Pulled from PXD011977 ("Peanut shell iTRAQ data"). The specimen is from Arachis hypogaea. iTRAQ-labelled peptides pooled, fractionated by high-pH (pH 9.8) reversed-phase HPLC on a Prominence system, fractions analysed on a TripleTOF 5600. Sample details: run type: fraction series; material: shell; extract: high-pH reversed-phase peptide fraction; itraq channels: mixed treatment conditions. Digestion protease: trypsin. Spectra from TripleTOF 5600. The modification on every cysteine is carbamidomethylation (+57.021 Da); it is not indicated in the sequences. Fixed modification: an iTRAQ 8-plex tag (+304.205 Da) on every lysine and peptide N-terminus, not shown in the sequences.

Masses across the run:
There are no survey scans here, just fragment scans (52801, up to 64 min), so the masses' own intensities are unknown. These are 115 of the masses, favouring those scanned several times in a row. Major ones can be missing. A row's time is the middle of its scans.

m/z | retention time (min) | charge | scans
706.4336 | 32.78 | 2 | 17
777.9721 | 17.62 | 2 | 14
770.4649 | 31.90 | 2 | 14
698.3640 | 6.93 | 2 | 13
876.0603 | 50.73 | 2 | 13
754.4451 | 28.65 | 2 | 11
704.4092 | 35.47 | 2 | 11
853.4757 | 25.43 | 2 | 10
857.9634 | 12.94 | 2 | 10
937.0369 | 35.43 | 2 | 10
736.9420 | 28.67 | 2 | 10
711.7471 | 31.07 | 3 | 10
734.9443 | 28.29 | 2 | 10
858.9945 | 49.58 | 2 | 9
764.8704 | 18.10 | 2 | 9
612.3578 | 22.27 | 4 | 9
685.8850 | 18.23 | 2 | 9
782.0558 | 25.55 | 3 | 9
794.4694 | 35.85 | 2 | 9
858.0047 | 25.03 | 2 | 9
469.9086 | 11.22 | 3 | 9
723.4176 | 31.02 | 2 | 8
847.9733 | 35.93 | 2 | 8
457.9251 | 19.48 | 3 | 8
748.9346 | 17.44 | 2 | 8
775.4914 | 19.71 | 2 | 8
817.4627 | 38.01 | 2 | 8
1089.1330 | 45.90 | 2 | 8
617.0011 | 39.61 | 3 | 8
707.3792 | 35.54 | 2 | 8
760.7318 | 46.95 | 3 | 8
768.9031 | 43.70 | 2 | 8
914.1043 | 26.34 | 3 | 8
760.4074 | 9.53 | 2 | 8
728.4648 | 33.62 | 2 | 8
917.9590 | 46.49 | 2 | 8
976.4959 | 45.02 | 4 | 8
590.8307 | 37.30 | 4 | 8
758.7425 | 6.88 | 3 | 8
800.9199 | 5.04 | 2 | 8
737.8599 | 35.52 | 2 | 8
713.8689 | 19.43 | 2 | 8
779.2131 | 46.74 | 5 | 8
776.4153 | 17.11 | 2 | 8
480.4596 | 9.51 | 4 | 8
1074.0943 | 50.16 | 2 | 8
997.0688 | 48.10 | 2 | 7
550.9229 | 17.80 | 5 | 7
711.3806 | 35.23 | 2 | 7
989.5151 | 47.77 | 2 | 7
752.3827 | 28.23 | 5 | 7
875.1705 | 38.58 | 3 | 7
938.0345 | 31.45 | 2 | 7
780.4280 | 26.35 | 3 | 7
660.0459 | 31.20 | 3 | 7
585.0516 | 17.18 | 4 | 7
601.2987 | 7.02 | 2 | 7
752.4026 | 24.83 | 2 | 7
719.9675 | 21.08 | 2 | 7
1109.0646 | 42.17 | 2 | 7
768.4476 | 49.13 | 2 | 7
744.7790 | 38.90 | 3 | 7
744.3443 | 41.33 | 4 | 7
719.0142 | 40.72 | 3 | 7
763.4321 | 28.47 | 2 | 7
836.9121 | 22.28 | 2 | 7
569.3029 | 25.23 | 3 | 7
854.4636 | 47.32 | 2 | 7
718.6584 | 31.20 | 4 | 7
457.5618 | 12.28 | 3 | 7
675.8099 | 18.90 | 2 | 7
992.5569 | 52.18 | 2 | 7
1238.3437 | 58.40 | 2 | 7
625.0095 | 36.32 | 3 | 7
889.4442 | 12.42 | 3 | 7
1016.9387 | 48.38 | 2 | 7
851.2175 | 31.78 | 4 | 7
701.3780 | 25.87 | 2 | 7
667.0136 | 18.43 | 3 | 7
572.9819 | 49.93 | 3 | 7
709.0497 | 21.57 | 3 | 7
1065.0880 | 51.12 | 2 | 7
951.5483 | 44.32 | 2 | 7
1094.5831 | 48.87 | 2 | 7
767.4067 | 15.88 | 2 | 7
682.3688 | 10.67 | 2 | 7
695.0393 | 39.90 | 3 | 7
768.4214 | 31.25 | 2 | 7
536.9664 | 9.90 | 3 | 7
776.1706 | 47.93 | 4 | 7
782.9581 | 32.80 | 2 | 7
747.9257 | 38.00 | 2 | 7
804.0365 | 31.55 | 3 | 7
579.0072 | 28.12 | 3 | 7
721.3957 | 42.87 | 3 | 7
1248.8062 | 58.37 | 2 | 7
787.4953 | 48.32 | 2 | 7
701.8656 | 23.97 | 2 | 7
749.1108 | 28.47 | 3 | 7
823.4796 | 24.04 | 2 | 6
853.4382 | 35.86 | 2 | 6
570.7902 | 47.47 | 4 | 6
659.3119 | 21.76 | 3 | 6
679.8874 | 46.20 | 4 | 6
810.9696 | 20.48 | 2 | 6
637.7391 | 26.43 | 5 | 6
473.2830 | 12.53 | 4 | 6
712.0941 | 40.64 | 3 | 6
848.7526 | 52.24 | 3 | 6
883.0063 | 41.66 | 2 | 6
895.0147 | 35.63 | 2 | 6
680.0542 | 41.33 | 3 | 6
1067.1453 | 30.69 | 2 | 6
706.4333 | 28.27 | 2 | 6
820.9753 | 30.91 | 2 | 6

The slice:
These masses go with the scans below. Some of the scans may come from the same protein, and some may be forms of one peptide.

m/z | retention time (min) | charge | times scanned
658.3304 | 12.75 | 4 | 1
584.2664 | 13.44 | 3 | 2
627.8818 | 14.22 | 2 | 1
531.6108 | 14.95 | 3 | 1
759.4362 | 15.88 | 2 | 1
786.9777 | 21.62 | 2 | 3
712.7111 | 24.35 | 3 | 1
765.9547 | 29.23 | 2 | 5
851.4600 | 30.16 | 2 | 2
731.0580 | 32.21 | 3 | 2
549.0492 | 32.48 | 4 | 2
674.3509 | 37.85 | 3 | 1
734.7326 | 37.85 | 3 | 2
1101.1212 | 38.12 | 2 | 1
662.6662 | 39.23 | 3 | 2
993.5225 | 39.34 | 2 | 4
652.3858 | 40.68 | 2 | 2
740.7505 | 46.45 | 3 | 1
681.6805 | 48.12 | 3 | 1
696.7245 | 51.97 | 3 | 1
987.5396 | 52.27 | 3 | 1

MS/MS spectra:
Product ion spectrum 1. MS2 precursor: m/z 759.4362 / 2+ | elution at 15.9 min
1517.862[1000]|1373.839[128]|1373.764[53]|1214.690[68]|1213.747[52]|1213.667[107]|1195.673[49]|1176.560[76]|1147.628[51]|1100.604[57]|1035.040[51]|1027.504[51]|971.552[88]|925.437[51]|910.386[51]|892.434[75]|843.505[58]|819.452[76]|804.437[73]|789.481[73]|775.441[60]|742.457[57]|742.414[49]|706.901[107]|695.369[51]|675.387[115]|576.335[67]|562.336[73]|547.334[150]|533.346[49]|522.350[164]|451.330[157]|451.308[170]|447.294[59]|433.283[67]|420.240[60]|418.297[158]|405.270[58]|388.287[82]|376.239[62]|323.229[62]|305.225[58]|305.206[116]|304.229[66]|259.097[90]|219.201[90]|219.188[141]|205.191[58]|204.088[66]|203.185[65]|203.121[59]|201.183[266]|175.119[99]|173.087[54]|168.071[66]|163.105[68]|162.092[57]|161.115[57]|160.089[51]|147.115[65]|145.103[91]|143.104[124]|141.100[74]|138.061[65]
Candidate: LEGALLEAIER
How sure: 0.55
Source protein: TIR domain-containing protein (Ahy_Scaffold8g108561, A0A444WNJ5), if the peptide is right
Annotation: 175.119: y1; 418.297: b1; 547.334: b2; 675.387: b4; 843.505: y7; 971.552: y9; 1100.604: y10

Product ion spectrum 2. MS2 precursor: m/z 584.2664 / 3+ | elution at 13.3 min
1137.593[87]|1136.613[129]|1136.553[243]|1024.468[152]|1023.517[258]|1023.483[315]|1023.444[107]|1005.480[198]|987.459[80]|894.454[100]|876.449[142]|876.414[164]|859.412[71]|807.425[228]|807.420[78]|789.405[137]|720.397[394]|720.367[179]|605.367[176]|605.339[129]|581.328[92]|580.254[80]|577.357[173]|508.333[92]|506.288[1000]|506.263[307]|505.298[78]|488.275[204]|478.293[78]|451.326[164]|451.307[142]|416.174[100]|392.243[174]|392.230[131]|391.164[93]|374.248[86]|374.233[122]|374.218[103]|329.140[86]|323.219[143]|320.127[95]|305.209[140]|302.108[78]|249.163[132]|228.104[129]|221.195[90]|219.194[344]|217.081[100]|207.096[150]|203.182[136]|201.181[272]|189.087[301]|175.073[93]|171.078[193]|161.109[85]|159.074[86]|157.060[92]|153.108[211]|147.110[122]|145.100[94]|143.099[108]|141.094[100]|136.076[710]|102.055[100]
Candidate: SNVDSSELYSSAST
How sure: 0.99
Source protein: RRM domain-containing protein (Ahy_B10g105838, A0A444X8Y8)
Annotation: 102.055: y1-H2O; 136.076: immonium Y; 157.060: int(SS-H2O); 175.073: int(SS); 189.087: y2-H2O; 207.096: y2; 217.081: int(SE); 392.243: b1; 478.293: a2; 488.275: b2-H2O; 506.288: b2; 577.357: a3; 605.367: b3; 720.397: b4; 789.405: b5-H2O; 807.420: b5; 876.449: b6-H2O; 894.454: b6; 1005.480: b7-H2O; 1023.483: b7; 1136.553: b8

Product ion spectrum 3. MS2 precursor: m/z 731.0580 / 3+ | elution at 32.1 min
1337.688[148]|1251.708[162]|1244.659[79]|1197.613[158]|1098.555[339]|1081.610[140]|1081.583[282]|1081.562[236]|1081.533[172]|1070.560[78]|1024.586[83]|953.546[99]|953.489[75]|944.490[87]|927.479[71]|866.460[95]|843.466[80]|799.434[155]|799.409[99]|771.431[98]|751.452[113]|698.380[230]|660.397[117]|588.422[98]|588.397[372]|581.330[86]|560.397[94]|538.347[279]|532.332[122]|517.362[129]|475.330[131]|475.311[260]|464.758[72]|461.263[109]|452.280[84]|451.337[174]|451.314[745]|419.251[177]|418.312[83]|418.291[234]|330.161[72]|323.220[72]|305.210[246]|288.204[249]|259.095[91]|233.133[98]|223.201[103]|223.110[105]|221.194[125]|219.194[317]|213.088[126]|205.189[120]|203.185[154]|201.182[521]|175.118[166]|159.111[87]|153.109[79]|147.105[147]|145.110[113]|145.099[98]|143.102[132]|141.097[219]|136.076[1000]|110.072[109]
Candidate: FELMDGAPVRGESIPIR
How sure: 0.90
Source protein: Vacuolar protein sorting-associated protein (Ahy_A09g046349, A0A445BPN8)
Annotation: 175.118: y1; 288.204: y2; 305.210: tag ion; 452.280: b1; 581.330: b2; 771.431: y7; 1251.708: y12

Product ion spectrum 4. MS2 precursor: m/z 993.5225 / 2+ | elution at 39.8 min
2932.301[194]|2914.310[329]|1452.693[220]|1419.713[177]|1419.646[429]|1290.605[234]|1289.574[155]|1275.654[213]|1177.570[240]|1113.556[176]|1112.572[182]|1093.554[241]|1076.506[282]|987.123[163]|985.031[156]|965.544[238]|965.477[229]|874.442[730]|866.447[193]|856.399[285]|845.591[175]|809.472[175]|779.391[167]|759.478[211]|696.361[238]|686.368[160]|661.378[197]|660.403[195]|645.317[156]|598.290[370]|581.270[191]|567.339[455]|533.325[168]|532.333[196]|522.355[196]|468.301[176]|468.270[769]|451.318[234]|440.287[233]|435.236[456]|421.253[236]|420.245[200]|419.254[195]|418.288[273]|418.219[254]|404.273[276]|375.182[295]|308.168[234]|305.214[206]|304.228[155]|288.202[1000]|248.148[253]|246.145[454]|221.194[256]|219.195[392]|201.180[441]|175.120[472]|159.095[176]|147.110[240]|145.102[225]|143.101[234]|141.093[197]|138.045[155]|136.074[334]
Candidate: YVELTSDYIYPYR
How sure: 0.99
Source protein: Phosphofructokinase domain-containing protein (Ahy_B01g056073, A0A445AXV1)
Annotation: 136.074: immonium Y; 175.120: y1; 305.214: tag ion; 435.236: y3; 440.287: a1; 468.270: b1; 567.339: b2; 581.270: y4-NH3; 598.290: y4; 809.472: b4; 874.442: y6; 1076.506: y8; 1112.572: b7; 1177.570: y9; 1275.654: b8

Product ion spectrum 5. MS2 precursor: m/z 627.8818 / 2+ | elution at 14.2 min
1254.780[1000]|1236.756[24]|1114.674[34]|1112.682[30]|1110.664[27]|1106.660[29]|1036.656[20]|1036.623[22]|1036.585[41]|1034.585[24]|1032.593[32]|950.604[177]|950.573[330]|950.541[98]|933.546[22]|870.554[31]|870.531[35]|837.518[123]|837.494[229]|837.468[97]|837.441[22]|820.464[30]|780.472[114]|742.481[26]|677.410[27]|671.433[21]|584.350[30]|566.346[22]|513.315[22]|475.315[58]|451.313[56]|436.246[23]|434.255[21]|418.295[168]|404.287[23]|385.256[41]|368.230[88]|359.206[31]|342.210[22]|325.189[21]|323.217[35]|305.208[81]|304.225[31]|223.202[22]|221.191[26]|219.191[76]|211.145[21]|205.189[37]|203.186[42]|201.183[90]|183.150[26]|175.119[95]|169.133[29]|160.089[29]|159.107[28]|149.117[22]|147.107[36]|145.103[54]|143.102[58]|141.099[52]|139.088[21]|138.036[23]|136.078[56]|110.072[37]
Candidate: LGPVAQPIR
How sure: 0.99
Source protein: Peptidase A1 domain-containing protein (Ahy_B10g106266, A0A444XAD6)
Annotation: 175.119: y1; 325.189: int(GPVA); 342.210: y6^2; 368.230: y3-NH3; 385.256: y3; 418.295: b1; 475.315: b2; 513.315: y4; 584.350: y5; 671.433: b4; 742.481: b5; 780.472: y7; 820.464: y8-NH3; 837.494: y8; 870.531: b6; 950.573: b7-NH3; 1254.780: prec

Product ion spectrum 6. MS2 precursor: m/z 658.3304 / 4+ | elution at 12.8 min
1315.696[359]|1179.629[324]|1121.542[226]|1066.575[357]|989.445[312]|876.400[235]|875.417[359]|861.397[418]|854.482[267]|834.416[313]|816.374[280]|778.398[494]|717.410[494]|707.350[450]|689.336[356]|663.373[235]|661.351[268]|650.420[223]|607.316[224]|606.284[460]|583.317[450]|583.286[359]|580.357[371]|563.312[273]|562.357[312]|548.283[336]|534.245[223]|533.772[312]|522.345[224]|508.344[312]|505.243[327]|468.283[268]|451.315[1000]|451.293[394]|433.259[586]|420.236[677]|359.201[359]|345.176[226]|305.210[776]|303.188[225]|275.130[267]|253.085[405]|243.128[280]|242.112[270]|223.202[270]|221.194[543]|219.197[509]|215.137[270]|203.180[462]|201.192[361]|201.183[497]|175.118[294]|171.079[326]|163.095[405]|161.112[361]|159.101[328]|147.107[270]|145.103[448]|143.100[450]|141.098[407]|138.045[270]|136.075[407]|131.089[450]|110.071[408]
Candidate: DEGTATATSALEIPDHHEK
How sure: 0.99
Source protein: a variant or close relative of Band 7 domain-containing protein (Ahy_A02g009817, A0A445EIG7)
Annotation: 110.071: immonium H; 305.210: tag ion; 345.176: int(TATA); 420.236: b1; 451.315: y1; 533.772: y6^2; 562.357: y2-H2O; 580.357: y2; 689.336: b4-H2O; 707.350: b4; 717.410: y3; 778.398: b5; 854.482: y4; 1066.575: y6; 1179.629: y7

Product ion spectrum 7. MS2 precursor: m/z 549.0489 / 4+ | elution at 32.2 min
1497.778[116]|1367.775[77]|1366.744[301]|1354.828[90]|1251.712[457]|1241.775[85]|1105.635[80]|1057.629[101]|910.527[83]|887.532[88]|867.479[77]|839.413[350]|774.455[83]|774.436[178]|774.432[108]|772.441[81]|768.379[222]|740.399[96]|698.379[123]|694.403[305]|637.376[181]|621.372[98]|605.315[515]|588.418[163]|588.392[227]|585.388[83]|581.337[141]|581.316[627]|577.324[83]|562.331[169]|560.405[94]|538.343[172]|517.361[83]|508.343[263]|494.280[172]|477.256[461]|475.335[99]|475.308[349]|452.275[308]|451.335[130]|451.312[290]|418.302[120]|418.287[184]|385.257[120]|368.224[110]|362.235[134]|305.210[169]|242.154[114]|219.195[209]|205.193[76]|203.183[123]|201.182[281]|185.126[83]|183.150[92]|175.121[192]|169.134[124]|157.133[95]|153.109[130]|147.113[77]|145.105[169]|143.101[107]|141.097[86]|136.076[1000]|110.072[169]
Candidate: FELMDGAPVRGESIPIR via the M+2 peak
How sure: 0.99
Source protein: Vacuolar protein sorting-associated protein (Ahy_A09g046349, A0A445BPN8)
Annotation: 175.121: y1; 305.210: tag ion; 368.224: y3-NH3; 385.257: y3; 452.275: b1; 562.331: y10^2; 581.316: b2; 694.403: b3; 740.399: y14-H2O^2; 910.527: y8-NH3; 1105.635: y10-H2O; 1251.712: y12; 1366.744: y13; 1497.778: y14

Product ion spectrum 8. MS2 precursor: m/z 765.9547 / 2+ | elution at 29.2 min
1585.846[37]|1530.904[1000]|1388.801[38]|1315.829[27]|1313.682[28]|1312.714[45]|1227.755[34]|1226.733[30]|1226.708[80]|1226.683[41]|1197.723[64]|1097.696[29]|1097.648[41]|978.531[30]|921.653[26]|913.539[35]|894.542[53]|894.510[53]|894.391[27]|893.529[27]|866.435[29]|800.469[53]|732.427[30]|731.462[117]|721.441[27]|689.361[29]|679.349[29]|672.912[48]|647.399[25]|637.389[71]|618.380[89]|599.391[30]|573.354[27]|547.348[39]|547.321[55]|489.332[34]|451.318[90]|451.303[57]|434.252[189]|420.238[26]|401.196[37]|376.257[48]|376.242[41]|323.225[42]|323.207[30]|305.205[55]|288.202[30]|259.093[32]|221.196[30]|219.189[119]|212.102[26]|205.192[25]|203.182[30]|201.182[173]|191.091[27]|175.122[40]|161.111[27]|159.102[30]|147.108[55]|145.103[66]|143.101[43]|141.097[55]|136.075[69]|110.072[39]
Candidate: EIALYWK
How sure: 0.99
Source protein: Glutamate decarboxylase (Ahy_B05g075661, A0A444Z1P6)
Annotation: 136.075: immonium Y; 434.252: b1; 451.318: y1; 547.348: b2; 618.380: b3; 637.389: y2; 731.462: b4; 800.469: y3; 894.510: b5; 913.539: y4; 1097.648: y6; 1530.904: prec

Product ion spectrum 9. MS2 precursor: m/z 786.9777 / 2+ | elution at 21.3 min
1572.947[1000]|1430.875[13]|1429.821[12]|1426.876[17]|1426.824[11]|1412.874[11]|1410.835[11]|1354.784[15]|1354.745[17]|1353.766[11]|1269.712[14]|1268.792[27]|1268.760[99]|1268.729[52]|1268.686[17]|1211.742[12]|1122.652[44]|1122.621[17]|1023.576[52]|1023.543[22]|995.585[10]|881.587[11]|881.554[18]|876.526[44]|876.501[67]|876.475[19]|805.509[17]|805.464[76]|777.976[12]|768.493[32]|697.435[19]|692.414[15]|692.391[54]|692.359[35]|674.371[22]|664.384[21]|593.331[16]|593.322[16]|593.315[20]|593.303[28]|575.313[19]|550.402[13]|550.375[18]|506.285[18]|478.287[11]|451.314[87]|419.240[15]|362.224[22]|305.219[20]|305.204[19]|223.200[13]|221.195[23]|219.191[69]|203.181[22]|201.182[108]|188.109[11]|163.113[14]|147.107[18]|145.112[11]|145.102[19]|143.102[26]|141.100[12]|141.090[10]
Candidate: GGSSVIAFVK
How sure: 0.99
Source protein: Lactoylglutathione lyase (Ahy_A04g021207, A0A445DJL0)
Annotation: 451.314: y1; 478.287: a3; 506.285: b3; 575.313: b4-H2O; 593.322: b4; 674.371: b5-H2O; 692.391: b5; 768.493: y4; 777.976: prec-H2O^2; 805.464: b6; 876.501: b7; 881.587: y5; 995.585: a8; 1023.576: b8; 1122.652: b9; 1211.742: y9

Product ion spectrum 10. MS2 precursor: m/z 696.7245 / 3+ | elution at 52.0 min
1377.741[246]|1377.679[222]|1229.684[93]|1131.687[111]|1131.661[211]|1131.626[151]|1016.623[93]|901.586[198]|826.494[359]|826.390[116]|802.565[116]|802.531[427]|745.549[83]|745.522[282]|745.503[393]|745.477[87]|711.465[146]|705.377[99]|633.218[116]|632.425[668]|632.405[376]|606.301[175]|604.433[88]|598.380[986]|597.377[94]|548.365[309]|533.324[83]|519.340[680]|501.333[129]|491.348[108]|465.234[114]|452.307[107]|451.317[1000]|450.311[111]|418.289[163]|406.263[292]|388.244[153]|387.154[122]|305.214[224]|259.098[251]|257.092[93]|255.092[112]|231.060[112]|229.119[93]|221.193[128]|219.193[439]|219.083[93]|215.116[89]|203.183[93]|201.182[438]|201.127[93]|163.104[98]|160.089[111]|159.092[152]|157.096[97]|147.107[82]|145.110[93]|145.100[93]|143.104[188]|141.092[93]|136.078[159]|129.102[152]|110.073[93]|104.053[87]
Candidate: TILLGVDDMDIFK
How sure: 0.99
Source protein: a variant or close relative of alpha,alpha-trehalose-phosphate synthase (UDP-forming) (DS421_19g672170, A0A6B9VFY2)
Annotation: 104.053: immonium M; 129.102: int(GV-CO); 157.096: int(GV); 229.119: int(DI); 231.060: int(DD); 406.263: b1; 451.317: y1; 491.348: a2; 501.333: b2-H2O; 519.340: b2; 598.380: y2; 604.433: a3; 632.425: b3; 711.465: y3; 745.503: b4; 802.531: b5; 826.494: y4; 901.586: b6; 1016.623: b7; 1131.661: b8; 1377.741: b10

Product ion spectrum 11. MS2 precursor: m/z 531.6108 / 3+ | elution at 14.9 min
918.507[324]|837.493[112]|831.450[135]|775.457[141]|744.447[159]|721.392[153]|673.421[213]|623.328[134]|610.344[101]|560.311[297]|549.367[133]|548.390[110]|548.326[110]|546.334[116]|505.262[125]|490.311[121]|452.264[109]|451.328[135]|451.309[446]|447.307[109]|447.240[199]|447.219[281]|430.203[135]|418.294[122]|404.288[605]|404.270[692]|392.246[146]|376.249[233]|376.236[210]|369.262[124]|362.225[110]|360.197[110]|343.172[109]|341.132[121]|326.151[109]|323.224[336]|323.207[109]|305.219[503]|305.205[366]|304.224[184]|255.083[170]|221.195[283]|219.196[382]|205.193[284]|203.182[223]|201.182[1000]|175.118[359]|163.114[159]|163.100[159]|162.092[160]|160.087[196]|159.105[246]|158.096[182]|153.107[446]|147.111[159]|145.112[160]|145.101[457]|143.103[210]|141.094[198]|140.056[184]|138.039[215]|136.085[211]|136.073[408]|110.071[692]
Candidate: none found

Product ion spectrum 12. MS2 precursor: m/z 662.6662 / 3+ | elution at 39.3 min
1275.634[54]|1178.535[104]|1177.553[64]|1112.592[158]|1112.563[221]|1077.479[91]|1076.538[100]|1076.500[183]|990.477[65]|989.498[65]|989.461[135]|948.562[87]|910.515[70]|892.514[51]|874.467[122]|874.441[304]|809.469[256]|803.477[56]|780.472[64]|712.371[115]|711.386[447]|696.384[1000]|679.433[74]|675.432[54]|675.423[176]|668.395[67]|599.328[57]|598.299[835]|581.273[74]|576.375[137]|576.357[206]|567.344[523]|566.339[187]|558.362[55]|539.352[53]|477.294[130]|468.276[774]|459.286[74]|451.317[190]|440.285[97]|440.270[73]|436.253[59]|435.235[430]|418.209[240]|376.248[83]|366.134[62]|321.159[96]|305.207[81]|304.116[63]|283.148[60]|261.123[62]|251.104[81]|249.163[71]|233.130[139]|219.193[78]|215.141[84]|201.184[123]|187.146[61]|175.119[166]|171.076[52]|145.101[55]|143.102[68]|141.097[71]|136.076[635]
Same neutral mass as scan 4, in a different charge state. Recurring here: that scan's b7, b8, y1, y3, y4, y6, y8 and y9.
Candidate: YVELTSDYIYPYR
How sure: 0.99
Source protein: Phosphofructokinase domain-containing protein (Ahy_B01g056073, A0A445AXV1)
Annotation: 136.076: immonium Y; 175.119: y1; 215.141: int(LT); 233.130: int(YP-CO); 261.123: int(YP); 304.116: int(TSD); 321.159: y2-NH3; 418.209: y3-NH3; 435.235: y3; 440.285: a1; 468.276: b1; 539.352: a2; 567.344: b2; 581.273: y4-NH3; 598.299: y4; 668.395: a3; 696.384: b3; 711.386: y5; 809.469: b4; 874.441: y6; 892.514: b5-H2O; 910.515: b5; 989.461: y7; 1076.500: y8; 1112.592: b7; 1177.553: y9; 1275.634: b8

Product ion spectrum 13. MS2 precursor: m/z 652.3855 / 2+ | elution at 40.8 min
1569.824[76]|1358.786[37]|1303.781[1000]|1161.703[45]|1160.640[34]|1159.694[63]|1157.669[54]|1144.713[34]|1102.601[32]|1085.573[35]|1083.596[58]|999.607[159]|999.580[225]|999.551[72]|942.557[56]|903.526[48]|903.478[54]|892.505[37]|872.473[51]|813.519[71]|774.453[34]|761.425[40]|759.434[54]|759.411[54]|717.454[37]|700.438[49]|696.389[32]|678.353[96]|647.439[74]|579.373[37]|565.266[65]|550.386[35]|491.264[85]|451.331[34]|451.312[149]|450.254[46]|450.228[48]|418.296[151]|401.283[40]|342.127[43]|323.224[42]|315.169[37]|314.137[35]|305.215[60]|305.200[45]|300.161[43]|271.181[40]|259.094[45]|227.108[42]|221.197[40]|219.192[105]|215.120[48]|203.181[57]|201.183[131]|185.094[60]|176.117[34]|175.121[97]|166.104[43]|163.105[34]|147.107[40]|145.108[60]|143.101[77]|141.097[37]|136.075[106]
Candidate: GELIGEILR
How sure: 0.90
Source protein: Thioredoxin domain-containing protein (Ahy_A06g026174, A0A445CJP2)
Annotation: 175.121: y1; 271.181: y2-NH3; 305.215: tag ion; 401.283: y3; 700.438: y6; 717.454: b4; 774.453: b5; 813.519: y7; 903.526: b6; 942.557: y8

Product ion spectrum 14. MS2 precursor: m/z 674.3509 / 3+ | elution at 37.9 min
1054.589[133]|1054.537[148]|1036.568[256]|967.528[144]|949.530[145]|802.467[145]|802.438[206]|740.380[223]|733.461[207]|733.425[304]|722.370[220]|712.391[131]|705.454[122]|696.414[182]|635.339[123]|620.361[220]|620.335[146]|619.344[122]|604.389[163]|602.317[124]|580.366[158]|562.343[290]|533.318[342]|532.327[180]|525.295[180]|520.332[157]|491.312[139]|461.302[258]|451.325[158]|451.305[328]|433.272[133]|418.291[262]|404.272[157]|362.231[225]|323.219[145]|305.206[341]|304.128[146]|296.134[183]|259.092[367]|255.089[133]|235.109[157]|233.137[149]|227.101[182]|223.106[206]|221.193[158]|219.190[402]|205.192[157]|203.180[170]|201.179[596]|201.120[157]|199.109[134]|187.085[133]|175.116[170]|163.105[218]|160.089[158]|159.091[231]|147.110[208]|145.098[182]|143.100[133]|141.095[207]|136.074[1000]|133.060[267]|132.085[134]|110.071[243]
Candidate: GYAGSIIEYQDFVVR
How sure: 0.90
Source protein: Vacuolar protein sorting-associated protein (Ahy_A09g046349, A0A445BPN8)
Annotation: 136.074: immonium Y; 175.116: y1; 362.231: b1; 520.332: y4; 525.295: b2; 635.339: y5; 712.391: a5; 722.370: b5-H2O; 740.380: b5

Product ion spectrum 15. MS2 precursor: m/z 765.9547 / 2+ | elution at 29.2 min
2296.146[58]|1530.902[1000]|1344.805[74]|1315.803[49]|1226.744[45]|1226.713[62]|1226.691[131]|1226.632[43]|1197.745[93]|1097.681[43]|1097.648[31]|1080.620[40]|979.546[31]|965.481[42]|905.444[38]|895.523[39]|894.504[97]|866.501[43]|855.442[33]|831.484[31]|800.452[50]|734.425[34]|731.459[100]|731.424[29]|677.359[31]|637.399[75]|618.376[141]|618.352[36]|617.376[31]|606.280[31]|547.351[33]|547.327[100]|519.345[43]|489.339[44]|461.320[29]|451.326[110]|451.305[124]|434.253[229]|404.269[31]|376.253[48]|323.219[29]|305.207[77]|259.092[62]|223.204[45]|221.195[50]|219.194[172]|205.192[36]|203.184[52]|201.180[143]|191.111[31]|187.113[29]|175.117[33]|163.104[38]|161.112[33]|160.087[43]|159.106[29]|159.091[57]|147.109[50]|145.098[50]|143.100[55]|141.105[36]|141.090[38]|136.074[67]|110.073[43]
Same precursor as scan 8 and at about the same time. Recurring here: scan 8's b1, b3, b4, y1, y2 and y3.
Candidate: EIALYWK
How sure: 0.99
Source protein: Glutamate decarboxylase (Ahy_B05g075661, A0A444Z1P6)
Annotation: 136.074: immonium Y; 159.091: immonium W; 434.253: b1; 451.326: y1; 519.345: a2; 618.376: b3; 637.399: y2; 731.459: b4; 800.452: y3; 1080.620: b6; 1097.681: y6

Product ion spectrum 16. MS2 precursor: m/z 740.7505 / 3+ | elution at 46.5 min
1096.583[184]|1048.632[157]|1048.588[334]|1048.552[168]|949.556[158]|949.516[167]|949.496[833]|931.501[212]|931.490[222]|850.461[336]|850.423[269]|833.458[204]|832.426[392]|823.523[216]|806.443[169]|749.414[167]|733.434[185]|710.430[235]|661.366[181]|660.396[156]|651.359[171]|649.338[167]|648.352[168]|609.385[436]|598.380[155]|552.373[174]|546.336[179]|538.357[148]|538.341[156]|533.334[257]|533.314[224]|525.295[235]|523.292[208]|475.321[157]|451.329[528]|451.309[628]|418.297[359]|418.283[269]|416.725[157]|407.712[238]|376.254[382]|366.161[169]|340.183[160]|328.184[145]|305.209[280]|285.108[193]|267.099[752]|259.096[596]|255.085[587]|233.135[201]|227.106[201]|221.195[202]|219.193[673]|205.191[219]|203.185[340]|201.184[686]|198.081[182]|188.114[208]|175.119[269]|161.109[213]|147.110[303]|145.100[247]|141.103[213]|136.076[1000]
Candidate: LDDTTVVVSYITGTK
How sure: 0.99
Source protein: Protein phosphatase (Ahy_B06g086099, A0A444YWU5)
Annotation: 136.076: immonium Y; 418.297: b1; 533.314: b2; 552.373: y2; 609.385: y3; 648.352: b3; 710.430: y4; 823.523: y5; 832.426: b5-H2O; 850.461: b5; 931.501: b6-H2O; 949.516: b6; 1048.588: b7

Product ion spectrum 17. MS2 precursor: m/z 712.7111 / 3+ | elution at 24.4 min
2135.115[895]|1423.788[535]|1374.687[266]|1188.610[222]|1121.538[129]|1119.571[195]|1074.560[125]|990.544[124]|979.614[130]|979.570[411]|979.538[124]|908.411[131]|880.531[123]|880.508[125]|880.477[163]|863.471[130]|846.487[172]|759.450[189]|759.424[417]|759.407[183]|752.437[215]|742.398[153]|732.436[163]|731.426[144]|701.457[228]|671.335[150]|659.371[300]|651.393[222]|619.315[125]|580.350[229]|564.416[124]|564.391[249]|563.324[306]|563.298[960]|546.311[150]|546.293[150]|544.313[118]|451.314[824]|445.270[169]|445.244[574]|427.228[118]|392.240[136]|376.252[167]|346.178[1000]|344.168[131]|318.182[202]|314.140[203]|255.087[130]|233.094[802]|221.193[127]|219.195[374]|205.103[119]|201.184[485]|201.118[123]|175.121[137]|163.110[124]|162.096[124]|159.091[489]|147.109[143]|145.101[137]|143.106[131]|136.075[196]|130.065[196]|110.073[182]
Candidate: AQDLSGNMWQHLK
How sure: 0.99
Source protein: GRAM domain-containing protein (Ahy_A08g038490, A0A445BTK8)
Annotation: 110.073: immonium H; 159.091: immonium W; 376.252: b1; 451.314: y1; 564.391: y2; 701.457: y3; 759.407: y10^2; 1121.538: b8

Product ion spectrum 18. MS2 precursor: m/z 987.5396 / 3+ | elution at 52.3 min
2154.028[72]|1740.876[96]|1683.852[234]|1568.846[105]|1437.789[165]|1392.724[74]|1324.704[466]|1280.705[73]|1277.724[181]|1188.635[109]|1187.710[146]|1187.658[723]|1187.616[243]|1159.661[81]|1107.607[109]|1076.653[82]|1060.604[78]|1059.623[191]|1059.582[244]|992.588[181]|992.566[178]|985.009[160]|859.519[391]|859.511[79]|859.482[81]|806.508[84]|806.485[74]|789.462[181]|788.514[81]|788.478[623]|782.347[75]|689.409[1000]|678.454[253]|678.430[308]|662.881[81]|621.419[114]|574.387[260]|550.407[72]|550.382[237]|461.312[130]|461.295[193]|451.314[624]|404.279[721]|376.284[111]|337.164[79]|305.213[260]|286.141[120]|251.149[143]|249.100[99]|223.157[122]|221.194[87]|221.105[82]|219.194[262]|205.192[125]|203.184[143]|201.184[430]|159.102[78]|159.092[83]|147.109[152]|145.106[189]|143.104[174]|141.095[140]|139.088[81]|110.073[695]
Candidate: VGLDVAEAQHLMDGLDWQGAVK
How sure: 0.99
Source protein: Dienelactone hydrolase domain-containing protein (Ahy_B03g067178, A0A445A5Z7)
Annotation: 110.073: immonium H; 159.092: immonium W; 251.149: int(HL); 286.141: int(GLD); 305.213: tag ion; 376.284: a1; 404.279: b1; 451.314: y1; 461.295: b2; 550.382: y2; 574.387: b3; 621.419: y3; 678.454: y4; 689.409: b4; 788.478: b5; 789.462: y5-NH3; 806.508: y5; 859.519: b6; 985.009: b16^2; 992.588: y6; 1059.582: b8; 1107.607: y7; 1159.661: a9; 1187.658: b9; 1277.724: y9; 1324.704: b10; 1392.724: y10; 1437.789: b11; 1568.846: b12; 1683.852: b13; 1740.876: b14

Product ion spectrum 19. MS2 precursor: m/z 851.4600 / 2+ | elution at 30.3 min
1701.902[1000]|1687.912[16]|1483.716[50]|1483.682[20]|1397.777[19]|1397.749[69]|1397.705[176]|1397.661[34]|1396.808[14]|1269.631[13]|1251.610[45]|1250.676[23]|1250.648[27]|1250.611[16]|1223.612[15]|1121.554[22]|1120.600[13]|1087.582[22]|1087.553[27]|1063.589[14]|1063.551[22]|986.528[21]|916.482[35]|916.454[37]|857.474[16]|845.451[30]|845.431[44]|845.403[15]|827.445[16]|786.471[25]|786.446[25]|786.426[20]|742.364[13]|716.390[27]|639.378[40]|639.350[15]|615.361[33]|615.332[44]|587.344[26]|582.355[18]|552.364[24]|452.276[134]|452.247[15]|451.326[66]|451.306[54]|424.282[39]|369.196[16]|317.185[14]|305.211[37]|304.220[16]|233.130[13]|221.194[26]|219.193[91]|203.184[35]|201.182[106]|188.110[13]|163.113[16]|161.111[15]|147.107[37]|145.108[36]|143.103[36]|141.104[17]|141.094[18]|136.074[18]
Candidate: FYTEAFGMK
How sure: 0.99
Source protein: Lactoylglutathione lyase (Ahy_A04g021207, A0A445DJL0)
Annotation: 136.074: immonium Y; 305.211: tag ion; 424.282: a1; 451.326: y1; 452.276: b1; 582.355: y2; 587.344: a2; 639.378: y3; 716.390: b3; 786.446: y4; 845.431: b4; 857.474: y5; 916.482: b5; 986.528: y6; 1063.551: b6; 1087.582: y7; 1223.612: a8; 1250.648: y8; 1251.610: b8; 1701.902: prec

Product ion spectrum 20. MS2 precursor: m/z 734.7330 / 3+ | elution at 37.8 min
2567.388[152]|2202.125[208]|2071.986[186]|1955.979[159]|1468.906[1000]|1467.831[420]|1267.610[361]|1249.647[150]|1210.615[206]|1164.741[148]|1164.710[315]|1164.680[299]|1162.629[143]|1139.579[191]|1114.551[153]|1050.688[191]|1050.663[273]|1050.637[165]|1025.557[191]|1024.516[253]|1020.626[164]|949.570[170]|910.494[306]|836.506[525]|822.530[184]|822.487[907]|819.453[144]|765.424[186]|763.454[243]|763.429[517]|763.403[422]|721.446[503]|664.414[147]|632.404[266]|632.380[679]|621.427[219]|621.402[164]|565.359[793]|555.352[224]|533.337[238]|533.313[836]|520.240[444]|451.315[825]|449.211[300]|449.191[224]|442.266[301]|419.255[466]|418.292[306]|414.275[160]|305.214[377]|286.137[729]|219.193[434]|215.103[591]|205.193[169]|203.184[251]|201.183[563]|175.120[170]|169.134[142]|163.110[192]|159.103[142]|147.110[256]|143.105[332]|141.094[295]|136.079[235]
Candidate: LDVMFNN[Deamidated]AGITGVNK
How sure: 0.70
Other candidates: LDVMFN[Deamidated]NAGITGVNK 0.30
Source protein: Secoisolariciresinol dehydrogenase (Ahy_A08g040601, A0A445BZQ3)
Annotation, assuming the first: 418.292: b1; 451.315: y1; 533.313: b2; 565.359: y2; 632.404: b3; 664.414: y3; 721.446: y4; 763.429: b4; 822.487: y5; 910.494: b5; 1139.579: b7; 1210.615: b8; 1267.610: b9

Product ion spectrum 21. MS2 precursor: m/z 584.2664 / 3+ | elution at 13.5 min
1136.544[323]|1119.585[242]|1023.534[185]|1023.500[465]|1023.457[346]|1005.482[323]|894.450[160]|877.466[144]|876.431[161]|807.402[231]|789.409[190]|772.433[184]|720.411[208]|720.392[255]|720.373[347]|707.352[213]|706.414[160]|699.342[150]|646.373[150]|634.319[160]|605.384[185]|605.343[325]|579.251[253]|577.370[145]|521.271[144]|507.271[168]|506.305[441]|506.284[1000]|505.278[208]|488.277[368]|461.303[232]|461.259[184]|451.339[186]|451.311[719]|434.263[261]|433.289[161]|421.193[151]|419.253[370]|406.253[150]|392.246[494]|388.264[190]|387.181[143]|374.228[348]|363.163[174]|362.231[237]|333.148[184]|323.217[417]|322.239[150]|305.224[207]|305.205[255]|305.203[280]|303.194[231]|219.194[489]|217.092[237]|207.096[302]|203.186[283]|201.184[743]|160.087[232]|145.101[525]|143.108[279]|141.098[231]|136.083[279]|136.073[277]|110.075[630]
Same precursor as scan 2 and at about the same time. Shared peaks include scan 2's b1, b2, b4, b5, b6, b7 and y2.
Candidate: SNVDSSELYSSAST
How sure: 0.99
Source protein: RRM domain-containing protein (Ahy_B10g105838, A0A444X8Y8)
Annotation: 207.096: y2; 392.246: b1; 488.277: b2-H2O; 506.284: b2; 577.370: a3; 720.392: b4; 789.409: b5-H2O; 807.402: b5; 876.431: b6-H2O; 894.450: b6; 1005.482: b7-H2O; 1023.500: b7

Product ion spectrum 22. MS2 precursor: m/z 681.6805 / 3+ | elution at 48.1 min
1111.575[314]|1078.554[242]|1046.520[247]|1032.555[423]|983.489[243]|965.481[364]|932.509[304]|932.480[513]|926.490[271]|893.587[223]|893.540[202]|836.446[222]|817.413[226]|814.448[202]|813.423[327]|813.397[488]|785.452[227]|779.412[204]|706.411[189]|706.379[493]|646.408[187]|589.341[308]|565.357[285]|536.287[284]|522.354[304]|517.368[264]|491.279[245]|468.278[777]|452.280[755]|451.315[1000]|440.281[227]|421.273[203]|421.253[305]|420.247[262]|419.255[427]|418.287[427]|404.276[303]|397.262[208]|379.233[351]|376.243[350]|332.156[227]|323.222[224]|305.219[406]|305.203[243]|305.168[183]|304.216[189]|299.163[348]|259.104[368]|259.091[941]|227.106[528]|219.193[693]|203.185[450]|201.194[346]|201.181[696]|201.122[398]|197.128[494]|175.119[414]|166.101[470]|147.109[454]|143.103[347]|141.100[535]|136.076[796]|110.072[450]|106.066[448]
Candidate: YVDMIANPEVADVFR
How sure: 0.99
Source protein: Lysine--tRNA ligase (Ahy_B09g095340, A0A444XEC1)
Annotation: 136.076: immonium Y; 175.119: y1; 421.253: y3; 440.281: a1; 468.278: b1; 536.287: y4; 706.379: y6; 813.423: b4; 817.413: y7-H2O; 926.490: b5; 932.480: y8; 1046.520: y9; 1111.575: b7

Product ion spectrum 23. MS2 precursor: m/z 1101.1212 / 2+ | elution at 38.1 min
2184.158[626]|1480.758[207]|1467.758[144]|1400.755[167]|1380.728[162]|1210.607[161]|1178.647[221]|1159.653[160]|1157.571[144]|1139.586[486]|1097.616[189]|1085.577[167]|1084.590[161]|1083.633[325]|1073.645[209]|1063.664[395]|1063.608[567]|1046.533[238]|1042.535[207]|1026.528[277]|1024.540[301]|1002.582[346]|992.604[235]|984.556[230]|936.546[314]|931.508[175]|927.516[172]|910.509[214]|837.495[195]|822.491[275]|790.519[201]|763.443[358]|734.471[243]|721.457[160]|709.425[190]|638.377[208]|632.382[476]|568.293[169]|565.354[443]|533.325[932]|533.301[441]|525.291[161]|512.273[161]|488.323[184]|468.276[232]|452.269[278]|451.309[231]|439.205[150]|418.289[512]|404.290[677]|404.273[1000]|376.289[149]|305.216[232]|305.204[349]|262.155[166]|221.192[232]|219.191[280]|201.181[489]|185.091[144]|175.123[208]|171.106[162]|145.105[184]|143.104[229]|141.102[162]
Candidate: LDVMFNNAGITGVNK
How sure: 0.99
Source protein: Secoisolariciresinol dehydrogenase (Ahy_A08g040601, A0A445BZQ3)
Annotation: 418.289: b1; 533.325: b2; 565.354: y2; 632.382: b3; 721.457: y4; 763.443: b4; 822.491: y5; 910.509: b5; 992.604: y7; 1024.540: b6; 1159.653: y9-H2O; 1480.758: b11

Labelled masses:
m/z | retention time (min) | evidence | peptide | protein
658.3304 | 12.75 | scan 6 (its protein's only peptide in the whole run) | DEGTATATSALEIPDHHEK | a variant or close relative of Band 7 domain-containing protein (A0A445EIG7) (rests on one peptide)
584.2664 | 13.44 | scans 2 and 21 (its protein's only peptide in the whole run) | SNVDSSELYSSAST | RRM domain-containing protein (A0A444X8Y8) (rests on one peptide)
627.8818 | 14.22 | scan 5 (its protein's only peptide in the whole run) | LGPVAQPIR | Peptidase A1 domain-containing protein (A0A444XAD6) (rests on one peptide)
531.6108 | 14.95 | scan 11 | unassigned | -
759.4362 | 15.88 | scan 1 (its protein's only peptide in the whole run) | LEGALLEAIER (uncertain) | TIR domain-containing protein (A0A444WNJ5), if the peptide is right (rests on one peptide)
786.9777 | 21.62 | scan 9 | GGSSVIAFVK | Lactoylglutathione lyase (A0A445DJL0)
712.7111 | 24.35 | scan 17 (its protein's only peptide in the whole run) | AQDLSGNMWQHLK | GRAM domain-containing protein (A0A445BTK8) (rests on one peptide)
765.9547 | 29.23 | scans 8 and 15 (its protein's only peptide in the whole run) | EIALYWK | Glutamate decarboxylase (A0A444Z1P6) (rests on one peptide)
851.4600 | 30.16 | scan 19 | FYTEAFGMK | Lactoylglutathione lyase (A0A445DJL0)
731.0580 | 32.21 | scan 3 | FELMDGAPVRGESIPIR | Vacuolar protein sorting-associated protein (A0A445BPN8)
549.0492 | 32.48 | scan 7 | FELMDGAPVRGESIPIR via the M+2 peak | Vacuolar protein sorting-associated protein (A0A445BPN8)
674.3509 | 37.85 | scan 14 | GYAGSIIEYQDFVVR | Vacuolar protein sorting-associated protein (A0A445BPN8)
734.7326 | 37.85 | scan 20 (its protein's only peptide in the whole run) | LDVMFNN[Deamidated]AGITGVNK (site uncertain) | Secoisolariciresinol dehydrogenase (A0A445BZQ3) (rests on one peptide)
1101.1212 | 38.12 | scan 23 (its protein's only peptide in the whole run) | LDVMFNNAGITGVNK | Secoisolariciresinol dehydrogenase (A0A445BZQ3) (rests on one peptide)
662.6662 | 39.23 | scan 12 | YVELTSDYIYPYR | Phosphofructokinase domain-containing protein (A0A445AXV1)
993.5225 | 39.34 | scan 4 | YVELTSDYIYPYR | Phosphofructokinase domain-containing protein (A0A445AXV1)
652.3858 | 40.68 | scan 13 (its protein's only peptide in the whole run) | GELIGEILR | Thioredoxin domain-containing protein (A0A445CJP2) (rests on one peptide)
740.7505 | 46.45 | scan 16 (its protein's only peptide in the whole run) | LDDTTVVVSYITGTK | Protein phosphatase (A0A444YWU5) (rests on one peptide)
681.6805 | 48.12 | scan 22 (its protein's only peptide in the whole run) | YVDMIANPEVADVFR | Lysine--tRNA ligase (A0A444XEC1) (rests on one peptide)
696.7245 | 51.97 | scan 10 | TILLGVDDMDIFK | a variant or close relative of alpha,alpha-trehalose-phosphate synthase (UDP-forming) (A0A6B9VFY2)
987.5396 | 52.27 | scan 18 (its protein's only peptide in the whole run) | VGLDVAEAQHLMDGLDWQGAVK | Dienelactone hydrolase domain-containing protein (A0A445A5Z7) (rests on one peptide)

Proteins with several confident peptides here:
- Scans 3, 7 and 14: 2 peptides of Vacuolar protein sorting-associated protein (Ahy_A09g046349, A0A445BPN8). These scans cover residues 181-195 and 276-292 of its 344 residues.
- Scans 9 and 19: 2 peptides of Lactoylglutathione lyase (Ahy_A04g021207, A0A445DJL0). These scans cover residues 38-46 and 124-133 of its 287 residues.